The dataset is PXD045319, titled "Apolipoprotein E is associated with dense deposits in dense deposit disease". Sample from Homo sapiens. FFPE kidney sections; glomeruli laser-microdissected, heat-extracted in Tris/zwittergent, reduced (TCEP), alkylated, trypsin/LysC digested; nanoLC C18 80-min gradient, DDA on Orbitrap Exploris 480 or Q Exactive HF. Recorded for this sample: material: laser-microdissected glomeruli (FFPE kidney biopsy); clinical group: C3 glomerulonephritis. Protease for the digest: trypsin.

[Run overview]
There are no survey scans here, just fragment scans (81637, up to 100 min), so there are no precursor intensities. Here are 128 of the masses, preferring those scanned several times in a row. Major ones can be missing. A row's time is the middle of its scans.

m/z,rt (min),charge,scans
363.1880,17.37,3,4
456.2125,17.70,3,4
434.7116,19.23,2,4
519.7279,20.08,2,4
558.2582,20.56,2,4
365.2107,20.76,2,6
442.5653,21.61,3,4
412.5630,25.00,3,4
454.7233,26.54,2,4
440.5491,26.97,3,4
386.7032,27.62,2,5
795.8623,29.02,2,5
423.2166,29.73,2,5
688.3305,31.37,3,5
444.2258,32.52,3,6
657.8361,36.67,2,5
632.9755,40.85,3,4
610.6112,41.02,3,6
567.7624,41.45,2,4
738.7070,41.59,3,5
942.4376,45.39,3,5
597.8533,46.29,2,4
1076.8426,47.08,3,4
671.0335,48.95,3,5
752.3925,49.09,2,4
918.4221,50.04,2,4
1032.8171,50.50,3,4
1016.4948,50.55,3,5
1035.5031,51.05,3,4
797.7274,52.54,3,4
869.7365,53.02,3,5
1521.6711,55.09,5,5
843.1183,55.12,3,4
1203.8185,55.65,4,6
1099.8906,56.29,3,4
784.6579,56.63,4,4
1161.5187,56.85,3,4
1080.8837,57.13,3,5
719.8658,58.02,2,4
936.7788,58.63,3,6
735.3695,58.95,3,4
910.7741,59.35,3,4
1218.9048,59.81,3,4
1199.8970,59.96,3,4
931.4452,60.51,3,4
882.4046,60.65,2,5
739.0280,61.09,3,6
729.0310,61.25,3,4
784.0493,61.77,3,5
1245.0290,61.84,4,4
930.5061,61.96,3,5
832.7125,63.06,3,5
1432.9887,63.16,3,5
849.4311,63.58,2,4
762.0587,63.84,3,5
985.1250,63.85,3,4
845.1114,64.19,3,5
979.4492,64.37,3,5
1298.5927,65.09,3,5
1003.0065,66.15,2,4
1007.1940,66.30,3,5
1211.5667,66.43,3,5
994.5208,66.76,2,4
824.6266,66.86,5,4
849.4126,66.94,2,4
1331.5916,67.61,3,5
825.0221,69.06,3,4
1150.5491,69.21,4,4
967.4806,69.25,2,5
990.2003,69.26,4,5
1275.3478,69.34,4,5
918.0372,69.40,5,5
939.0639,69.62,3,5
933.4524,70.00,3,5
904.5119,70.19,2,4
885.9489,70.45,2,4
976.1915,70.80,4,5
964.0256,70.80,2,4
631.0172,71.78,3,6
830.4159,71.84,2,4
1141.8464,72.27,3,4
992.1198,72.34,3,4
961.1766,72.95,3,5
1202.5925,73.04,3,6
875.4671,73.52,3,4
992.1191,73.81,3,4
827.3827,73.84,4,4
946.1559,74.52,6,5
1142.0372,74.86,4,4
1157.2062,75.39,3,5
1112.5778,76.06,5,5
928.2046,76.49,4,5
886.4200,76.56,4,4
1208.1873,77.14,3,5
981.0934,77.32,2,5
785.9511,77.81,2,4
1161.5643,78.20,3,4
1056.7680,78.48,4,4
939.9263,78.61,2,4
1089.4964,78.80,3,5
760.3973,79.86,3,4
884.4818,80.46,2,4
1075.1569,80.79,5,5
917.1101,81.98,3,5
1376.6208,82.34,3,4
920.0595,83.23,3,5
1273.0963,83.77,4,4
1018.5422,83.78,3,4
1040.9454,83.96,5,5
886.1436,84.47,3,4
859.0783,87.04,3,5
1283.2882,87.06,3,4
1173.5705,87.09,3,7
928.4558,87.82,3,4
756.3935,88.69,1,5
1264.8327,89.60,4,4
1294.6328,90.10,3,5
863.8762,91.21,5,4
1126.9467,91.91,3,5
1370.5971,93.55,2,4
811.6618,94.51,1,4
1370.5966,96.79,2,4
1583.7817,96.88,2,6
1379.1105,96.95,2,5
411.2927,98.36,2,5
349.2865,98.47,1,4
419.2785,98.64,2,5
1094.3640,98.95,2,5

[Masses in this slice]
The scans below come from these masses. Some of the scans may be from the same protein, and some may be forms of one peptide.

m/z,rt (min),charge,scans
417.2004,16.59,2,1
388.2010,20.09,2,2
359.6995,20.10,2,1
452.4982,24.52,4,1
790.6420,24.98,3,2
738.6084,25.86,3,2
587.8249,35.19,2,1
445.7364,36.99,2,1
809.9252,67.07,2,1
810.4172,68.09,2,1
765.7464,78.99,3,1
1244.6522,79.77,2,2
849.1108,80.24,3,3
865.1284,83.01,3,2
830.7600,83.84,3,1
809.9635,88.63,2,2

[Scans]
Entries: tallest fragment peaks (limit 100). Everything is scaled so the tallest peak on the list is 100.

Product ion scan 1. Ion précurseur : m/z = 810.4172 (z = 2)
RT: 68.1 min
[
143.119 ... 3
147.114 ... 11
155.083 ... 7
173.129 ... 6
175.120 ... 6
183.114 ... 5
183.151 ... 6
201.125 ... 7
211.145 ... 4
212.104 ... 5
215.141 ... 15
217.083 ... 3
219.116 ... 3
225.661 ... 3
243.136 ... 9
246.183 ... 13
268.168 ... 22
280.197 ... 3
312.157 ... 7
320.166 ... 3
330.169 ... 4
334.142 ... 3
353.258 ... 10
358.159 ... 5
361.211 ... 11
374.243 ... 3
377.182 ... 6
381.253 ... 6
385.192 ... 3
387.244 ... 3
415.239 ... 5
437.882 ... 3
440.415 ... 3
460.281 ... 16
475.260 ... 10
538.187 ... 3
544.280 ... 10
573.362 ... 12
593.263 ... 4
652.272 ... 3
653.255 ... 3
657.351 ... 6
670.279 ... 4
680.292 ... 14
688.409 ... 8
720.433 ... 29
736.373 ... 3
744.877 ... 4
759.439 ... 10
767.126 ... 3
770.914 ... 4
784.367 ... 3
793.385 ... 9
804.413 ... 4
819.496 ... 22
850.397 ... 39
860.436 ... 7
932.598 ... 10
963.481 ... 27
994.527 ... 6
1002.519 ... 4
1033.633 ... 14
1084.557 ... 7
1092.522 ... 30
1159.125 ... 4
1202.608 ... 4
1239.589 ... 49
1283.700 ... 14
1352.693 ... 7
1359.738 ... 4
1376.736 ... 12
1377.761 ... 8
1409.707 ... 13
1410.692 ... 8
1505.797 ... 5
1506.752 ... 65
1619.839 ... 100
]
Peak assignments: precursor = 1619.839; y14 = 1506.752; y11 = 1239.589; y8 = 850.397; y10 = 1092.522; y9 = 963.481; b3 = 268.168; y6 = 680.292; y13 = 1409.707; a4 = 353.258; int PGIFE = 544.280; y7 = 793.385; y12 = 1352.693; y1 = 175.120; a2 = 183.151; y3 = 377.182; b4 = 381.253; int PGIF = 415.239; y14-H2O^2+ = 744.877; y5 = 593.263; b2 = 211.145
Rank 1: IPGIFELGISSQ(+0.98)SDR
Reliability: 95%

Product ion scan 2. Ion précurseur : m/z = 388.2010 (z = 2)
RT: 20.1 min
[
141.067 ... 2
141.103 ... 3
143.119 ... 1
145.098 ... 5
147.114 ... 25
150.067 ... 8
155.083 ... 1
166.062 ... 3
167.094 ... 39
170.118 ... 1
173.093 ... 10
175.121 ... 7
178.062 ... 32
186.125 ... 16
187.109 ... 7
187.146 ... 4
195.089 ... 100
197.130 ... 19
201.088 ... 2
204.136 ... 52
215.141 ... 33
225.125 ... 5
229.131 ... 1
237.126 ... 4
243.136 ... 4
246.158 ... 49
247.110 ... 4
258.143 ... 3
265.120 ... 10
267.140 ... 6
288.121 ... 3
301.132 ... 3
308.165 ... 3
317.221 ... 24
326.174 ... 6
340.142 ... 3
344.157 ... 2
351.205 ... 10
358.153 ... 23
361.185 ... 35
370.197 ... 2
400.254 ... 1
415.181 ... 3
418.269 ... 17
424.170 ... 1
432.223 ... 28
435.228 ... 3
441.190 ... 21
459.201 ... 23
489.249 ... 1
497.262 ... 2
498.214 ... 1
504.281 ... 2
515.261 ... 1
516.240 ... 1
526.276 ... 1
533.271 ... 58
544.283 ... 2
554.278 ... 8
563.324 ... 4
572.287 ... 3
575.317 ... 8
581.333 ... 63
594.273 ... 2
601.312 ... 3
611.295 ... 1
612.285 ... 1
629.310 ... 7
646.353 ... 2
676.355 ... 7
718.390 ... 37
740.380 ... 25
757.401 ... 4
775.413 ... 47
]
Peak assignments: y5 = 533.271; y2 = 246.158; y3 = 361.185; a2 = 215.141; y4 = 432.223; y1 = 175.121; b3-H2O = 326.174; y5^2+ = 267.140; b2-H2O = 225.125; b2 = 243.136; int TAD = 288.121; y3-NH3 = 344.157; y6 = 646.353; y5-NH3 = 516.240; y2-NH3 = 229.131; y5-H2O = 515.261
Rank 1: ELTADAR
Reliability: 99%

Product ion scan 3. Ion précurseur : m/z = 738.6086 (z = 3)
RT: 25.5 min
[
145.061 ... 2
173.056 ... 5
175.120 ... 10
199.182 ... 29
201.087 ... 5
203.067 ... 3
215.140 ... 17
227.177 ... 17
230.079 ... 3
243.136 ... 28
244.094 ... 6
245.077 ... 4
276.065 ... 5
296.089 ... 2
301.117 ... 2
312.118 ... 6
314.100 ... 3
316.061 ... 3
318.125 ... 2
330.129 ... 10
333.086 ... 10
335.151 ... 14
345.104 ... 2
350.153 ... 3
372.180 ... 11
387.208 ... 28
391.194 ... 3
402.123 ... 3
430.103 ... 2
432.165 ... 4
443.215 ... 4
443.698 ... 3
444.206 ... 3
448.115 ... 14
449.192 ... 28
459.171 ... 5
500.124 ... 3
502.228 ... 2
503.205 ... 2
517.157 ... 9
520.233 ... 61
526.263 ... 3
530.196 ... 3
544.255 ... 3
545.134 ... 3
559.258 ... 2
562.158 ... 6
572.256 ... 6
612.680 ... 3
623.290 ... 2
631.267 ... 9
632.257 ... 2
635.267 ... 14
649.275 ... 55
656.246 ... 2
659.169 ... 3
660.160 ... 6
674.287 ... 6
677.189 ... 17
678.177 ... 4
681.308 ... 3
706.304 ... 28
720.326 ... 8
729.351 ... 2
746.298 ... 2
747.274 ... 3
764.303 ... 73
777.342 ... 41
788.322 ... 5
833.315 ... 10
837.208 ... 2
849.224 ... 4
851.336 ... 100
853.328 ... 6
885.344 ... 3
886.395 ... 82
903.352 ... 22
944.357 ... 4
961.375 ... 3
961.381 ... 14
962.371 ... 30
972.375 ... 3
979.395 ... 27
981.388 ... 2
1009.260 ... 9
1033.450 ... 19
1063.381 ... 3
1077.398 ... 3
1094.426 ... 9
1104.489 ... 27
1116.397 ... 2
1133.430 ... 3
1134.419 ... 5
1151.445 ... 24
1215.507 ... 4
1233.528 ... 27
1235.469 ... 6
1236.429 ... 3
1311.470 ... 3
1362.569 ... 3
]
Peak assignments: y7 = 851.336; y6 = 764.303; y4 = 520.233; y5 = 649.275; y8-NH3 = 962.371; a2 = 199.182; y3 = 449.192; b3 = 387.208; y8 = 979.395; y10 = 1151.445; b8 = 903.352; b2 = 227.177; y2 = 335.151; int C(+57.02)N(+0.98)GD = 448.115; y8-H2O = 961.381; int C(+57.02)N(+0.98)G = 333.086; y1 = 175.120; y9 = 1094.426; y5-H2O = 631.267; b6 = 674.287; int DQ = 244.094; int N(+0.98)G = 173.056; int EA = 201.087; y10-NH3 = 1134.419; b7 = 788.322; int C(+57.02)N(+0.98) = 276.065; int DE = 245.077; y3-NH3 = 432.165; y10-H2O = 1133.430; int SD = 203.067; b9 = 1063.381; y11 = 1311.470; b8-H2O = 885.344; y6-NH3 = 747.274; y9-NH3 = 1077.398; int DN = 230.079; y2-NH3 = 318.125; b5 = 559.258; y11^2+ = 656.246; int DND = 345.104; int N(+0.98)G-CO = 145.061; y4-NH3 = 503.205; int GDQ = 301.117; y6-H2O = 746.298
Rank 1: LLC(+57.02)N(+0.98)GDNDC(+57.02)GDQSDEANC(+57.02)R
Reliability: 98%

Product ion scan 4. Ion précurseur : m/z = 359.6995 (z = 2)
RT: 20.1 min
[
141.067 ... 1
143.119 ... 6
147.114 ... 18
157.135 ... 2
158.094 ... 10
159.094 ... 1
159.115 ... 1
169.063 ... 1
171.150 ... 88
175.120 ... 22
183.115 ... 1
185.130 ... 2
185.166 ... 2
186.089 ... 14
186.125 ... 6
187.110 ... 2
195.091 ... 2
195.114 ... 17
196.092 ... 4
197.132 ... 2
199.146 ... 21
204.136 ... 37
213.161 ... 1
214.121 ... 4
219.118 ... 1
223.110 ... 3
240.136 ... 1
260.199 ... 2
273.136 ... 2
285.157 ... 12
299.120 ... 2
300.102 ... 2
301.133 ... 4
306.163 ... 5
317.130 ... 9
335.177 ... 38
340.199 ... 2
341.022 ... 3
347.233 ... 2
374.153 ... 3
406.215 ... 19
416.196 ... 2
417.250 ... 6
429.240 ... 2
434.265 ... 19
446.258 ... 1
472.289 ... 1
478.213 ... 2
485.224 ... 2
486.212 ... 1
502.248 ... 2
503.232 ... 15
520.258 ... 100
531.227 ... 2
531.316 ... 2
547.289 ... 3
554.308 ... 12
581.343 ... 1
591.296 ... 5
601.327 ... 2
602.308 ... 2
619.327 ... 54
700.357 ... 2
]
Peak assignments: y5 = 520.258; a2 = 171.150; y6 = 619.327; y3 = 335.177; y2 = 204.136; b2 = 199.146; y4 = 406.215; y1 = 147.114; y5-NH3 = 503.232; int NA = 186.089; int VNA = 285.157; int NA-CO = 158.094; int NAM = 317.130; y2-H2O = 186.125; int VN = 214.121; int NAMG = 374.153; y2-NH3 = 187.110; int VNAM = 416.196
Rank 1: VVNAMGK
Reliability: 99%

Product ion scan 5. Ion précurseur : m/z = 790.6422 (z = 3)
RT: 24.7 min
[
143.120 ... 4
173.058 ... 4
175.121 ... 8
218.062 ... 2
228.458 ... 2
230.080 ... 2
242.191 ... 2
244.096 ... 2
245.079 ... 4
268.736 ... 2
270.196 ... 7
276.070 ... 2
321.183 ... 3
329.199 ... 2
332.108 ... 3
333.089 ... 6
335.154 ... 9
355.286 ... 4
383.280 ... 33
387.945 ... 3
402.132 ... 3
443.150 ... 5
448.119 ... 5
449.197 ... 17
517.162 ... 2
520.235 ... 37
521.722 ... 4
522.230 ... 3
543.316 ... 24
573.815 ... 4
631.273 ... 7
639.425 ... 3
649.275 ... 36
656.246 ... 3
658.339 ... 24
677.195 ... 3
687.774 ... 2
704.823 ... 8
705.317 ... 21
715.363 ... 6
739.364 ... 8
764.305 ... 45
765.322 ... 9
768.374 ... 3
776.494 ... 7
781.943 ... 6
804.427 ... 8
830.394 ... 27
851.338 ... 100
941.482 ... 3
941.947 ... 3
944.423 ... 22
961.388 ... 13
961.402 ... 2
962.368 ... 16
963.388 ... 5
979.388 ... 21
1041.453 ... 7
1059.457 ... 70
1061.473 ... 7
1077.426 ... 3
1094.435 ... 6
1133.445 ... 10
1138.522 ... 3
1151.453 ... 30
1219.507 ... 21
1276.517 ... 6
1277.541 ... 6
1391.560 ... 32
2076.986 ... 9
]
Relative to scan 3, this peptide measures about 156.10 Da heavier. The peaks in common include scan 3's y4, y5, y6, y7, y8, y9, y10 and y11^2+. Shifted by that mass: scan 3's b2 to 383.280 (b3 here), b3 to 543.316 (b4 here), b5 to 715.363 (b6 here), b6 to 830.394 (b7 here), b7 to 944.423 (b8 here).
Peak assignments: y7 = 851.338; b9 = 1059.457; y6 = 764.305; y4 = 520.235; y5 = 649.275; b3 = 383.280; b12 = 1391.560; y10 = 1151.453; b7 = 830.394; b5 = 658.339; b4 = 543.316; b8 = 944.423; y8 = 979.388; b10 = 1219.507; y3 = 449.197; y8-NH3 = 962.368; y8-H2O = 961.388; y10-H2O = 1133.445; y2 = 335.154; y1 = 175.121; b2 = 270.196; y5-H2O = 631.273; b9-H2O = 1041.453; int C(+57.02)N(+0.98)G = 333.089; b6 = 715.363; y9 = 1094.435; b11 = 1276.517; int C(+57.02)N(+0.98)GD = 448.119; b9-NH3^2+ = 521.722; int DE = 245.079; int N(+0.98)G = 173.058; a3 = 355.286; y11^2+ = 656.246; int N(+0.98)GDN = 402.132; int DN = 230.080; int C(+57.02)G = 218.062; int DQ = 244.096; b12-NH3^2+ = 687.774; int C(+57.02)N(+0.98) = 276.070
Rank 1: RLLC(+57.02)N(+0.98)GDNDC(+57.02)GDQSDEANC(+57.02)R
Reliability: 99%

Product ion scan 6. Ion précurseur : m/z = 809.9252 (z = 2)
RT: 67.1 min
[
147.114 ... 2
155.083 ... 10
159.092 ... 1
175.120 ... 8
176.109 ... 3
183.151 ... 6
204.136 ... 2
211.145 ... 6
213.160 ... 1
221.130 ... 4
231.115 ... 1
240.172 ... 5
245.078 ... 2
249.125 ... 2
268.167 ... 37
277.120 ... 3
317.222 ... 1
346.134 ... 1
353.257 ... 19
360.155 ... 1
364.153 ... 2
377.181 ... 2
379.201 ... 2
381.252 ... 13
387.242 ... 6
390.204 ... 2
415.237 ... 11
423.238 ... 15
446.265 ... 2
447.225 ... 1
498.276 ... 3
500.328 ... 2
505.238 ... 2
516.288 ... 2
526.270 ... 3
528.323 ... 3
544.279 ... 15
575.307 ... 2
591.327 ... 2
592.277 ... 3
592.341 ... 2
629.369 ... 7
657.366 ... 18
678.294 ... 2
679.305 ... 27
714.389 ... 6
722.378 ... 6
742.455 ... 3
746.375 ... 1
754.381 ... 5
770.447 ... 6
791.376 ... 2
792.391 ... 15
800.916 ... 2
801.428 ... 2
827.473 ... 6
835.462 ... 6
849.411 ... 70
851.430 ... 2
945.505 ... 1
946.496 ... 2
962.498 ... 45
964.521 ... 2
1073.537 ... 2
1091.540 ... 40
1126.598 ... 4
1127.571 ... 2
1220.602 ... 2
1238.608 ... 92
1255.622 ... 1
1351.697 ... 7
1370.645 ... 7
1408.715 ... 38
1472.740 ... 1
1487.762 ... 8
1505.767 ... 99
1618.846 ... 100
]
Relative to scan 1, this peptide measures about 0.98 Da lighter. Shared peaks include that scan's b2, b3, b4, y1 and y3. Moved by the same mass: that scan's y5 to 592.277, y6 to 679.305, y7 to 792.391, y8 to 849.411, y9 to 962.498.
Peak assignments: precursor = 1618.846; y14 = 1505.767; y11 = 1238.608; y8 = 849.411; y9 = 962.498; y10 = 1091.540; y13 = 1408.715; b3 = 268.167; y6 = 679.305; a4 = 353.257; b6 = 657.366; int PGIFE = 544.279; y7 = 792.391; b4 = 381.252; int PGIF = 415.237; int PG = 155.083; y14-H2O = 1487.762; y1 = 175.120; a6 = 629.369; y12 = 1351.697; b8 = 827.473; b2 = 211.145; a2 = 183.151; b7 = 770.447; a3 = 240.172; a7 = 742.455; y5 = 592.277; b5 = 528.323; int FE = 277.120; a5 = 500.328; y11-H2O = 1220.602; y4 = 505.238; y3 = 377.181; int IFE = 390.204; y10-H2O = 1073.537; y3-NH3 = 360.155; int GIFE = 447.225
Rank 1: IPGIFELGISSQSDR
Reliability: 99%
Probable co-eluting peptide: FTDEYQLFEELGK, 2+, precursor 809.89. Ions: y1 = 147.114; y2 = 204.136; b2 = 249.125; y3 = 317.222; b3 = 364.153; y4 = 446.265; y5 = 575.307; y6 = 722.378; y7 = 835.462; y10 = 1255.622

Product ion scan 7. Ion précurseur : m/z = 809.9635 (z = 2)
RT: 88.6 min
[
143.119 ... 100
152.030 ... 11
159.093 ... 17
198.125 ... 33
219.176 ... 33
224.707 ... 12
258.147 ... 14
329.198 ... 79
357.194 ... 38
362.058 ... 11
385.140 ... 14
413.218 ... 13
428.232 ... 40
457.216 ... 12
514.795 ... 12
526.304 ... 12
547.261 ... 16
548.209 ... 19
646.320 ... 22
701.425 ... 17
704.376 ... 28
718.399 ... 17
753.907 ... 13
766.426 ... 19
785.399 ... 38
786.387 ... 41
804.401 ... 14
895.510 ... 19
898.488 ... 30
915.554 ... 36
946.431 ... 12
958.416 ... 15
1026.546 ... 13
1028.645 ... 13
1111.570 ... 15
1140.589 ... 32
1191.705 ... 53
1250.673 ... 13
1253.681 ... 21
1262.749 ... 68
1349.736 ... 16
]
Peak assignments: a1 = 143.119; a2 = 329.198; y11 = 1262.749; y10 = 1191.705; b3 = 428.232; b2 = 357.194; y8 = 915.554; b5 = 704.376; imm W = 159.093; y6 = 701.425; y9 = 1028.645
Rank 1: (+57.02)-LWAYLTIQELLAK
Reliability: 35%

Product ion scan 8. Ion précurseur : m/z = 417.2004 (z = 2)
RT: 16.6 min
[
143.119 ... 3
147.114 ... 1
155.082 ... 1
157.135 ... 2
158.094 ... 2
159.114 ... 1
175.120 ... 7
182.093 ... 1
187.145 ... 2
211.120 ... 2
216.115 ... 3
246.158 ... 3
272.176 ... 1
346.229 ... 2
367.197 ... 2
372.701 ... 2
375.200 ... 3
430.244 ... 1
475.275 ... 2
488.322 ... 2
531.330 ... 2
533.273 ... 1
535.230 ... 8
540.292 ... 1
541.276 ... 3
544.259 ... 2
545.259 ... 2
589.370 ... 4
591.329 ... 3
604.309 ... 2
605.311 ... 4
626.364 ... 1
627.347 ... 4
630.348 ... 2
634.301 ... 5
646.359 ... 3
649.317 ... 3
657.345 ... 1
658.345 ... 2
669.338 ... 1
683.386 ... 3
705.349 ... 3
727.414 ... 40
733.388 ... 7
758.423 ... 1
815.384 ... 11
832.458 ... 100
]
Peak assignments: y4 = 535.230; y1 = 175.120; y5 = 634.301; y3 = 375.200; y2 = 246.158; y1-NH3 = 158.094; b2-H2O = 182.093
Rank 1: QAVC(+57.02)EAR
Reliability: 90%

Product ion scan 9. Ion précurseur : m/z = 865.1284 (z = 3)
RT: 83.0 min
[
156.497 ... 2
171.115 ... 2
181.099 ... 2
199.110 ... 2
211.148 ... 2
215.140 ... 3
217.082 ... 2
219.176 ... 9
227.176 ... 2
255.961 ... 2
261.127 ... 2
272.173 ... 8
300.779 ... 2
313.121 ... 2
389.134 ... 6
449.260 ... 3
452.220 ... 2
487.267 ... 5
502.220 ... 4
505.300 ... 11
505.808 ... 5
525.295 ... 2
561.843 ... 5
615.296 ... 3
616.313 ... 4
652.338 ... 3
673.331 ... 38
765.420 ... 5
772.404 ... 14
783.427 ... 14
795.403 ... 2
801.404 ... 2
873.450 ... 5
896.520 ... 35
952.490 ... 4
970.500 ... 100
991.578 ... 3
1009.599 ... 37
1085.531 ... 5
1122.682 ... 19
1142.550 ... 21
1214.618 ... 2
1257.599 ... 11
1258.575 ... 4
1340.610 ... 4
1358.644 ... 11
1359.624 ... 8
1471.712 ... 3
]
Peak assignments: y9 = 970.500; y6 = 673.331; b10 = 1009.599; b9 = 896.520; y11 = 1142.550; b11 = 1122.682; y7 = 772.404; b8 = 783.427; y13 = 1358.644; y2 = 272.173; int TDGD = 389.134; b8-H2O = 765.420; y8 = 873.450; y4 = 487.267; y10 = 1085.531; y9-H2O = 952.490; y5 = 616.313; y13-H2O = 1340.610; int LT = 215.140; y14 = 1471.712; b7-H2O = 652.338; b10-H2O = 991.578; int PT-H2O = 181.099; int PT = 199.110; int TD = 217.082; b2 = 211.148; int LI = 227.176; int PT-CO = 171.115
Rank 1: LPEGSVSLIILLTDGDPTVGETNPR
Reliability: 99%

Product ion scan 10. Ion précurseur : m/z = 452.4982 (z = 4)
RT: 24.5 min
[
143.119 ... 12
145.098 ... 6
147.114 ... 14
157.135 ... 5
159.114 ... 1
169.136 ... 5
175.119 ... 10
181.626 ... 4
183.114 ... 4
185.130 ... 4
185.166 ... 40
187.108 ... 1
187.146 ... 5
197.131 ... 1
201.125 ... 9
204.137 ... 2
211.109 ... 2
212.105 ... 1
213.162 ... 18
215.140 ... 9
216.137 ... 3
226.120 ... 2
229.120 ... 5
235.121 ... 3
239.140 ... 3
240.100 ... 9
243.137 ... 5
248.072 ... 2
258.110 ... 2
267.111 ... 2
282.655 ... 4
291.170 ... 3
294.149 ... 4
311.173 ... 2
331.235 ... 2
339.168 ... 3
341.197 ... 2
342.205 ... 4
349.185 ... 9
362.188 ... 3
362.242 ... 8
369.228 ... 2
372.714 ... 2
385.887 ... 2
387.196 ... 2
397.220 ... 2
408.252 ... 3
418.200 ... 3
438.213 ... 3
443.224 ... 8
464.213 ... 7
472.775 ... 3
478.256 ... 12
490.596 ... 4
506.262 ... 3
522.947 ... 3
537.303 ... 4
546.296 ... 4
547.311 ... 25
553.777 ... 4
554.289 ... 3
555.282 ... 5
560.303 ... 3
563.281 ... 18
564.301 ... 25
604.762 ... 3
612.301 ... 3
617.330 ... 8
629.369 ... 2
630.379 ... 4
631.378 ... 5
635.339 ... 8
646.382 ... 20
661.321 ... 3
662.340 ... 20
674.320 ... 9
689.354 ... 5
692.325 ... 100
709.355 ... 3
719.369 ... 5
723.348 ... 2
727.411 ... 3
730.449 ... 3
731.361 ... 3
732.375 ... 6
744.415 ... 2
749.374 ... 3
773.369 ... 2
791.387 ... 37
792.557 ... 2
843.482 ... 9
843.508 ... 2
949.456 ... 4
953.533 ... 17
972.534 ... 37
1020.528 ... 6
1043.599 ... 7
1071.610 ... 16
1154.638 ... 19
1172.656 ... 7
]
Peak assignments: b8 = 972.534; y5 = 564.301; b10-H2O = 1154.638; b9 = 1071.610; y1 = 147.114; b8-NH3^2+ = 478.256; b7 = 843.482; y3 = 362.242; y6-H2O = 617.330; y6 = 635.339; b10 = 1172.656; y7-NH3 = 719.369; y5^2+ = 282.655; y3^2+ = 181.626; y5-H2O = 546.296; b15^3+ = 554.289; y15^3+ = 560.303; y4^2+ = 239.140; b6^2+ = 372.714; b6 = 744.415
Rank 1: KLDHLHVEVTASN(+0.98)SKK
Reliability: 98%

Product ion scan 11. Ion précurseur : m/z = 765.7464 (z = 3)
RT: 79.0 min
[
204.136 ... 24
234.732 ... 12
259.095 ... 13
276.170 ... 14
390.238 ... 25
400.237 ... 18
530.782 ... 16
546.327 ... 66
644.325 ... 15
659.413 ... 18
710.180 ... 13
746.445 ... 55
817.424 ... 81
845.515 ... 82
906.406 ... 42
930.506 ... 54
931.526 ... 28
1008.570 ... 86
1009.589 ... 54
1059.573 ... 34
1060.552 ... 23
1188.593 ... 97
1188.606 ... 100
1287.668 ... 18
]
Peak assignments: nothing assigned
Rank 1: unidentified

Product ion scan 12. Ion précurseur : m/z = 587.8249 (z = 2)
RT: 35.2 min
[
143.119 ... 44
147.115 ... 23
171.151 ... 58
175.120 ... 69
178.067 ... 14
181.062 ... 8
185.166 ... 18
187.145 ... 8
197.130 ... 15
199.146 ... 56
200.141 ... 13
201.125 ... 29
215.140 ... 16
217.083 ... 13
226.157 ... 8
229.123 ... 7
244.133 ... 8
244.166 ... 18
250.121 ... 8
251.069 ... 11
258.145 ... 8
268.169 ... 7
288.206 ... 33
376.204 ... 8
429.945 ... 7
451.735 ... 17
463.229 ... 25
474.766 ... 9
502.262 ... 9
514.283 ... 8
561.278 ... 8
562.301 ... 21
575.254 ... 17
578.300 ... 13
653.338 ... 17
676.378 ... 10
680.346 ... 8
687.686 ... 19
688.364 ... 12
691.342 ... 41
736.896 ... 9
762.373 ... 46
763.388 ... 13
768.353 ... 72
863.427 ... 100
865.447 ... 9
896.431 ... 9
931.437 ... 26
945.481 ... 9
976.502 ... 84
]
Peak assignments: y9 = 863.427; y10 = 976.502; y1 = 175.120; a2 = 171.151; b2 = 199.146; y8 = 762.373; y7 = 691.342; y5 = 463.229; y6 = 562.301; int LT = 215.140; int LT-H2O = 197.130; int LT-CO = 187.145
Rank 1: VVLTAEVSGGSR
Reliability: 99%

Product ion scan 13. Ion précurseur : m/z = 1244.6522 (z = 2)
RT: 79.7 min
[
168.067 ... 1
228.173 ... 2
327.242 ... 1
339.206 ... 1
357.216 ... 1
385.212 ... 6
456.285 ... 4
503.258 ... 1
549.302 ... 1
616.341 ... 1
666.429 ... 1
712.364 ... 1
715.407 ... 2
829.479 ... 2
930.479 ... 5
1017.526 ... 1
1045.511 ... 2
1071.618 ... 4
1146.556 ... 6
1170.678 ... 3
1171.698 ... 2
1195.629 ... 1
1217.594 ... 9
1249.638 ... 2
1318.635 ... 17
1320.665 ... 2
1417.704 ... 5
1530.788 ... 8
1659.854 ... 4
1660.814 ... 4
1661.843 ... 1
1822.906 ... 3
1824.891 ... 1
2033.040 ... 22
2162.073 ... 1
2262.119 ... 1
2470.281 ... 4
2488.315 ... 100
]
Peak assignments: precursor = 2488.315; y18 = 2033.040; y12 = 1318.635; y11 = 1217.594; y14 = 1530.788; y10 = 1146.556; y13 = 1417.704; y8 = 930.479; b9 = 1071.618; y15 = 1659.854; b4 = 456.285; b10 = 1170.678; y16 = 1822.906; y9 = 1045.511; b7 = 829.479; b2 = 228.173; int PLYELV = 715.407; y5 = 549.302; int PLYEL = 616.341; y19 = 2162.073; b3 = 327.242; int KVE = 357.216; int KVE-H2O = 339.206; int EPLY = 503.258; y6 = 712.364; b6 = 666.429
Rank 1: VKVEPLYELVTATDFAYSSTVR
Reliability: 99%

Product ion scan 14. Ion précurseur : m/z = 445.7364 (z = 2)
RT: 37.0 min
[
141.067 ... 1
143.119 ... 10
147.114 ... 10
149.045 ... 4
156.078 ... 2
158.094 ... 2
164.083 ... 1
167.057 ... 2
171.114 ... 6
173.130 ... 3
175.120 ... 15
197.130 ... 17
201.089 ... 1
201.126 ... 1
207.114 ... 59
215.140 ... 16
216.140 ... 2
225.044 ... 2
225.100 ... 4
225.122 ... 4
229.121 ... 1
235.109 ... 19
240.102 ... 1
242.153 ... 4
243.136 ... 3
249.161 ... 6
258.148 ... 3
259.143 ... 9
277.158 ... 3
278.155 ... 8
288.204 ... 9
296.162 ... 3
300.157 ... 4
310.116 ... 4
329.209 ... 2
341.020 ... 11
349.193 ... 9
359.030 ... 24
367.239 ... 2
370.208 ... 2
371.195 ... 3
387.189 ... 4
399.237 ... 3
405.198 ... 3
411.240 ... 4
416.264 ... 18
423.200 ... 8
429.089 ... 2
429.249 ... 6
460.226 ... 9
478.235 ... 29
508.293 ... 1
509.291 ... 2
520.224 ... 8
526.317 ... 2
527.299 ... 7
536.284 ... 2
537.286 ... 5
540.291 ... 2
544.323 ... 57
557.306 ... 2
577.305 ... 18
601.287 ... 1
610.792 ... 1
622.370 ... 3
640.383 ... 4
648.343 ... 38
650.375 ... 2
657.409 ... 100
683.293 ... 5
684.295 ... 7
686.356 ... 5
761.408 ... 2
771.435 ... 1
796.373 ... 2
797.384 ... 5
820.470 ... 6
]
Peak assignments: y6 = 648.343; y4 = 478.235; y5 = 577.305; a2 = 215.140; y1 = 147.114; y4-H2O = 460.226; y3 = 349.193; y2 = 278.155; b2-H2O = 225.122; int AVE = 300.157; int AVEA = 371.195; b3-H2O = 296.162; b2 = 243.136
Rank 1: ELAVEAMK
Reliability: 99%

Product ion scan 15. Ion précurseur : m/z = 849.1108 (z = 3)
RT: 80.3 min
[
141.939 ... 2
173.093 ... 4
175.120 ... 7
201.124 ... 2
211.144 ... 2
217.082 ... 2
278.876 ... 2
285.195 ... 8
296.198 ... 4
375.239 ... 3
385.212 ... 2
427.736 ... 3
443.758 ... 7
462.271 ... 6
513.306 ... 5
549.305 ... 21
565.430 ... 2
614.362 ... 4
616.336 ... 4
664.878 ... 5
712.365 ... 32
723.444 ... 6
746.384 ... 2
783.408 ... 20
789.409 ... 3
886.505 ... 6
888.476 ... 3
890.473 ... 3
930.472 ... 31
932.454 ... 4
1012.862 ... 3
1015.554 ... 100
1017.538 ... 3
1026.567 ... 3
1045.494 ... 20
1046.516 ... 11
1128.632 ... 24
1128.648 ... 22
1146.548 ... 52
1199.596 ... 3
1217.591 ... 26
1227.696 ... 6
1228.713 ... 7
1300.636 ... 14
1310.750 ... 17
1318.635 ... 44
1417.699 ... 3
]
Peak assignments: b8 = 1015.554; y10 = 1146.548; y12 = 1318.635; y6 = 712.365; y8 = 930.472; y11 = 1217.591; b9 = 1128.632; y5 = 549.305; y9 = 1045.494; y7 = 783.408; b11-H2O = 1310.750; y12-H2O = 1300.636; b2 = 285.195; b7^2+ = 443.758; y1 = 175.120; b10 = 1227.696; b7 = 886.505; b6 = 723.444; y4 = 462.271; b11^2+ = 664.878; b4 = 513.306; int PLYEL = 616.336; int TA = 173.093; b10^2+ = 614.362; y3 = 375.239; y13 = 1417.699; y11-H2O = 1199.596; int TD = 217.082; int VT = 201.124; int PL = 211.144
Rank 1: (+57.02)-VKVEPLYELVTATDFAYSSTVR
Reliability: 45%
Also possible: VK(+57.02)VEPLYELVTATDFAYSSTVR, 25%

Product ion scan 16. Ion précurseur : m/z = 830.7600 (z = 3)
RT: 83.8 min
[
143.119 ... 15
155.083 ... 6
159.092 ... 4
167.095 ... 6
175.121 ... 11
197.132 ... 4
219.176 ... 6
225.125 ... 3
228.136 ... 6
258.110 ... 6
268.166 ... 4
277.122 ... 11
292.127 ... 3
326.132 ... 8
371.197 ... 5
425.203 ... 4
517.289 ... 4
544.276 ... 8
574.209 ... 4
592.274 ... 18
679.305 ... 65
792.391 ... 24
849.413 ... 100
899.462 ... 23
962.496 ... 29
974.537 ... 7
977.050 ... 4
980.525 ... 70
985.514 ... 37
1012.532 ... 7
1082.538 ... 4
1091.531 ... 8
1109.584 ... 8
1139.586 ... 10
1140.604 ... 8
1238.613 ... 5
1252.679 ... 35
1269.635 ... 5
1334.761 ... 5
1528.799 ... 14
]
Compared with scan 6, this peptide measures about 871.42 Da heavier. Recurring here: that scan's y1, y5, y6, y7, y8, y9, y10 and y11. Shifted by that mass: that scan's b3 to 1139.586 (b11 here), b4 to 1252.679 (b12 here), b6 to 1528.799 (b14 here).
Peak assignments: y8 = 849.413; y6 = 679.305; b9 = 985.514; b12 = 1252.679; y9 = 962.496; y7 = 792.391; y5 = 592.274; b14 = 1528.799; y1 = 175.121; int FE = 277.122; b11 = 1139.586; int PGIFE = 544.276; y10 = 1091.531; y18-NH3^2+ = 974.537; int PG = 155.083; y11 = 1238.613; int IPG = 268.166; y8^2+ = 425.203; b3 = 292.127
Rank 1: SGFSFGFK(+14.02)IPGIFELGISSQSDR
Reliability: 80%

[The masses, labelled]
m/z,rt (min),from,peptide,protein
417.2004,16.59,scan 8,QAVC(+57.02)EAR,FBLIM1
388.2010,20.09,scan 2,ELTADAR,LIMS1
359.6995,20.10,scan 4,VVNAMGK,LIMS1
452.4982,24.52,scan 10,KLDHLHVEVTASN(+0.98)SKK,ITIH5
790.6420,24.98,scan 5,RLLC(+57.02)N(+0.98)GDNDC(+57.02)GDQSDEANC(+57.02)R,C8B
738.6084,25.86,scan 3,LLC(+57.02)N(+0.98)GDNDC(+57.02)GDQSDEANC(+57.02)R,C8B
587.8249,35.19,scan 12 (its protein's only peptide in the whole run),VVLTAEVSGGSR,SORT1 (rests on one peptide)
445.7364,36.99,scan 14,ELAVEAMK,FBLIM1
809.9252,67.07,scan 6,IPGIFELGISSQSDR,C8B
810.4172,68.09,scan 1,IPGIFELGISSQ(+0.98)SDR,C8B
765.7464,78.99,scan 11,unassigned,-
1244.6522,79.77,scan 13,VKVEPLYELVTATDFAYSSTVR,C8B
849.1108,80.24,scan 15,(+57.02)-VKVEPLYELVTATDFAYSSTVR (only a guess),"C8B, if the peptide is right"
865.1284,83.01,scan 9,LPEGSVSLIILLTDGDPTVGETNPR,ITIH4
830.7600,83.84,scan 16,SGFSFGFK(+14.02)IPGIFELGISSQSDR (uncertain),"C8B, if the peptide is right"
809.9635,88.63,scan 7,(+57.02)-LWAYLTIQELLAK (only a guess),"ITIH1, if the peptide is right"

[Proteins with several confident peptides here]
- Scans 1, 3, 5, 6 and 13: 4 peptides of Complement component C8 beta chain (C8B, P07358). These scans cover residues 137-156, 260-274 and 465-486 of its 591 residues. Scans 15 and 16 may belong here too.
- Scans 2 and 4: 2 peptides of LIM and senescent cell antigen-like-containing domain protein 1 (LIMS1, P48059). These scans cover residues 167-173 and 204-210 of its 325 residues.
- Scans 8 and 14: 2 peptides of Filamin-binding LIM protein 1 (FBLIM1, Q8WUP2). These scans cover residues 32-38 and 194-201 of its 373 residues.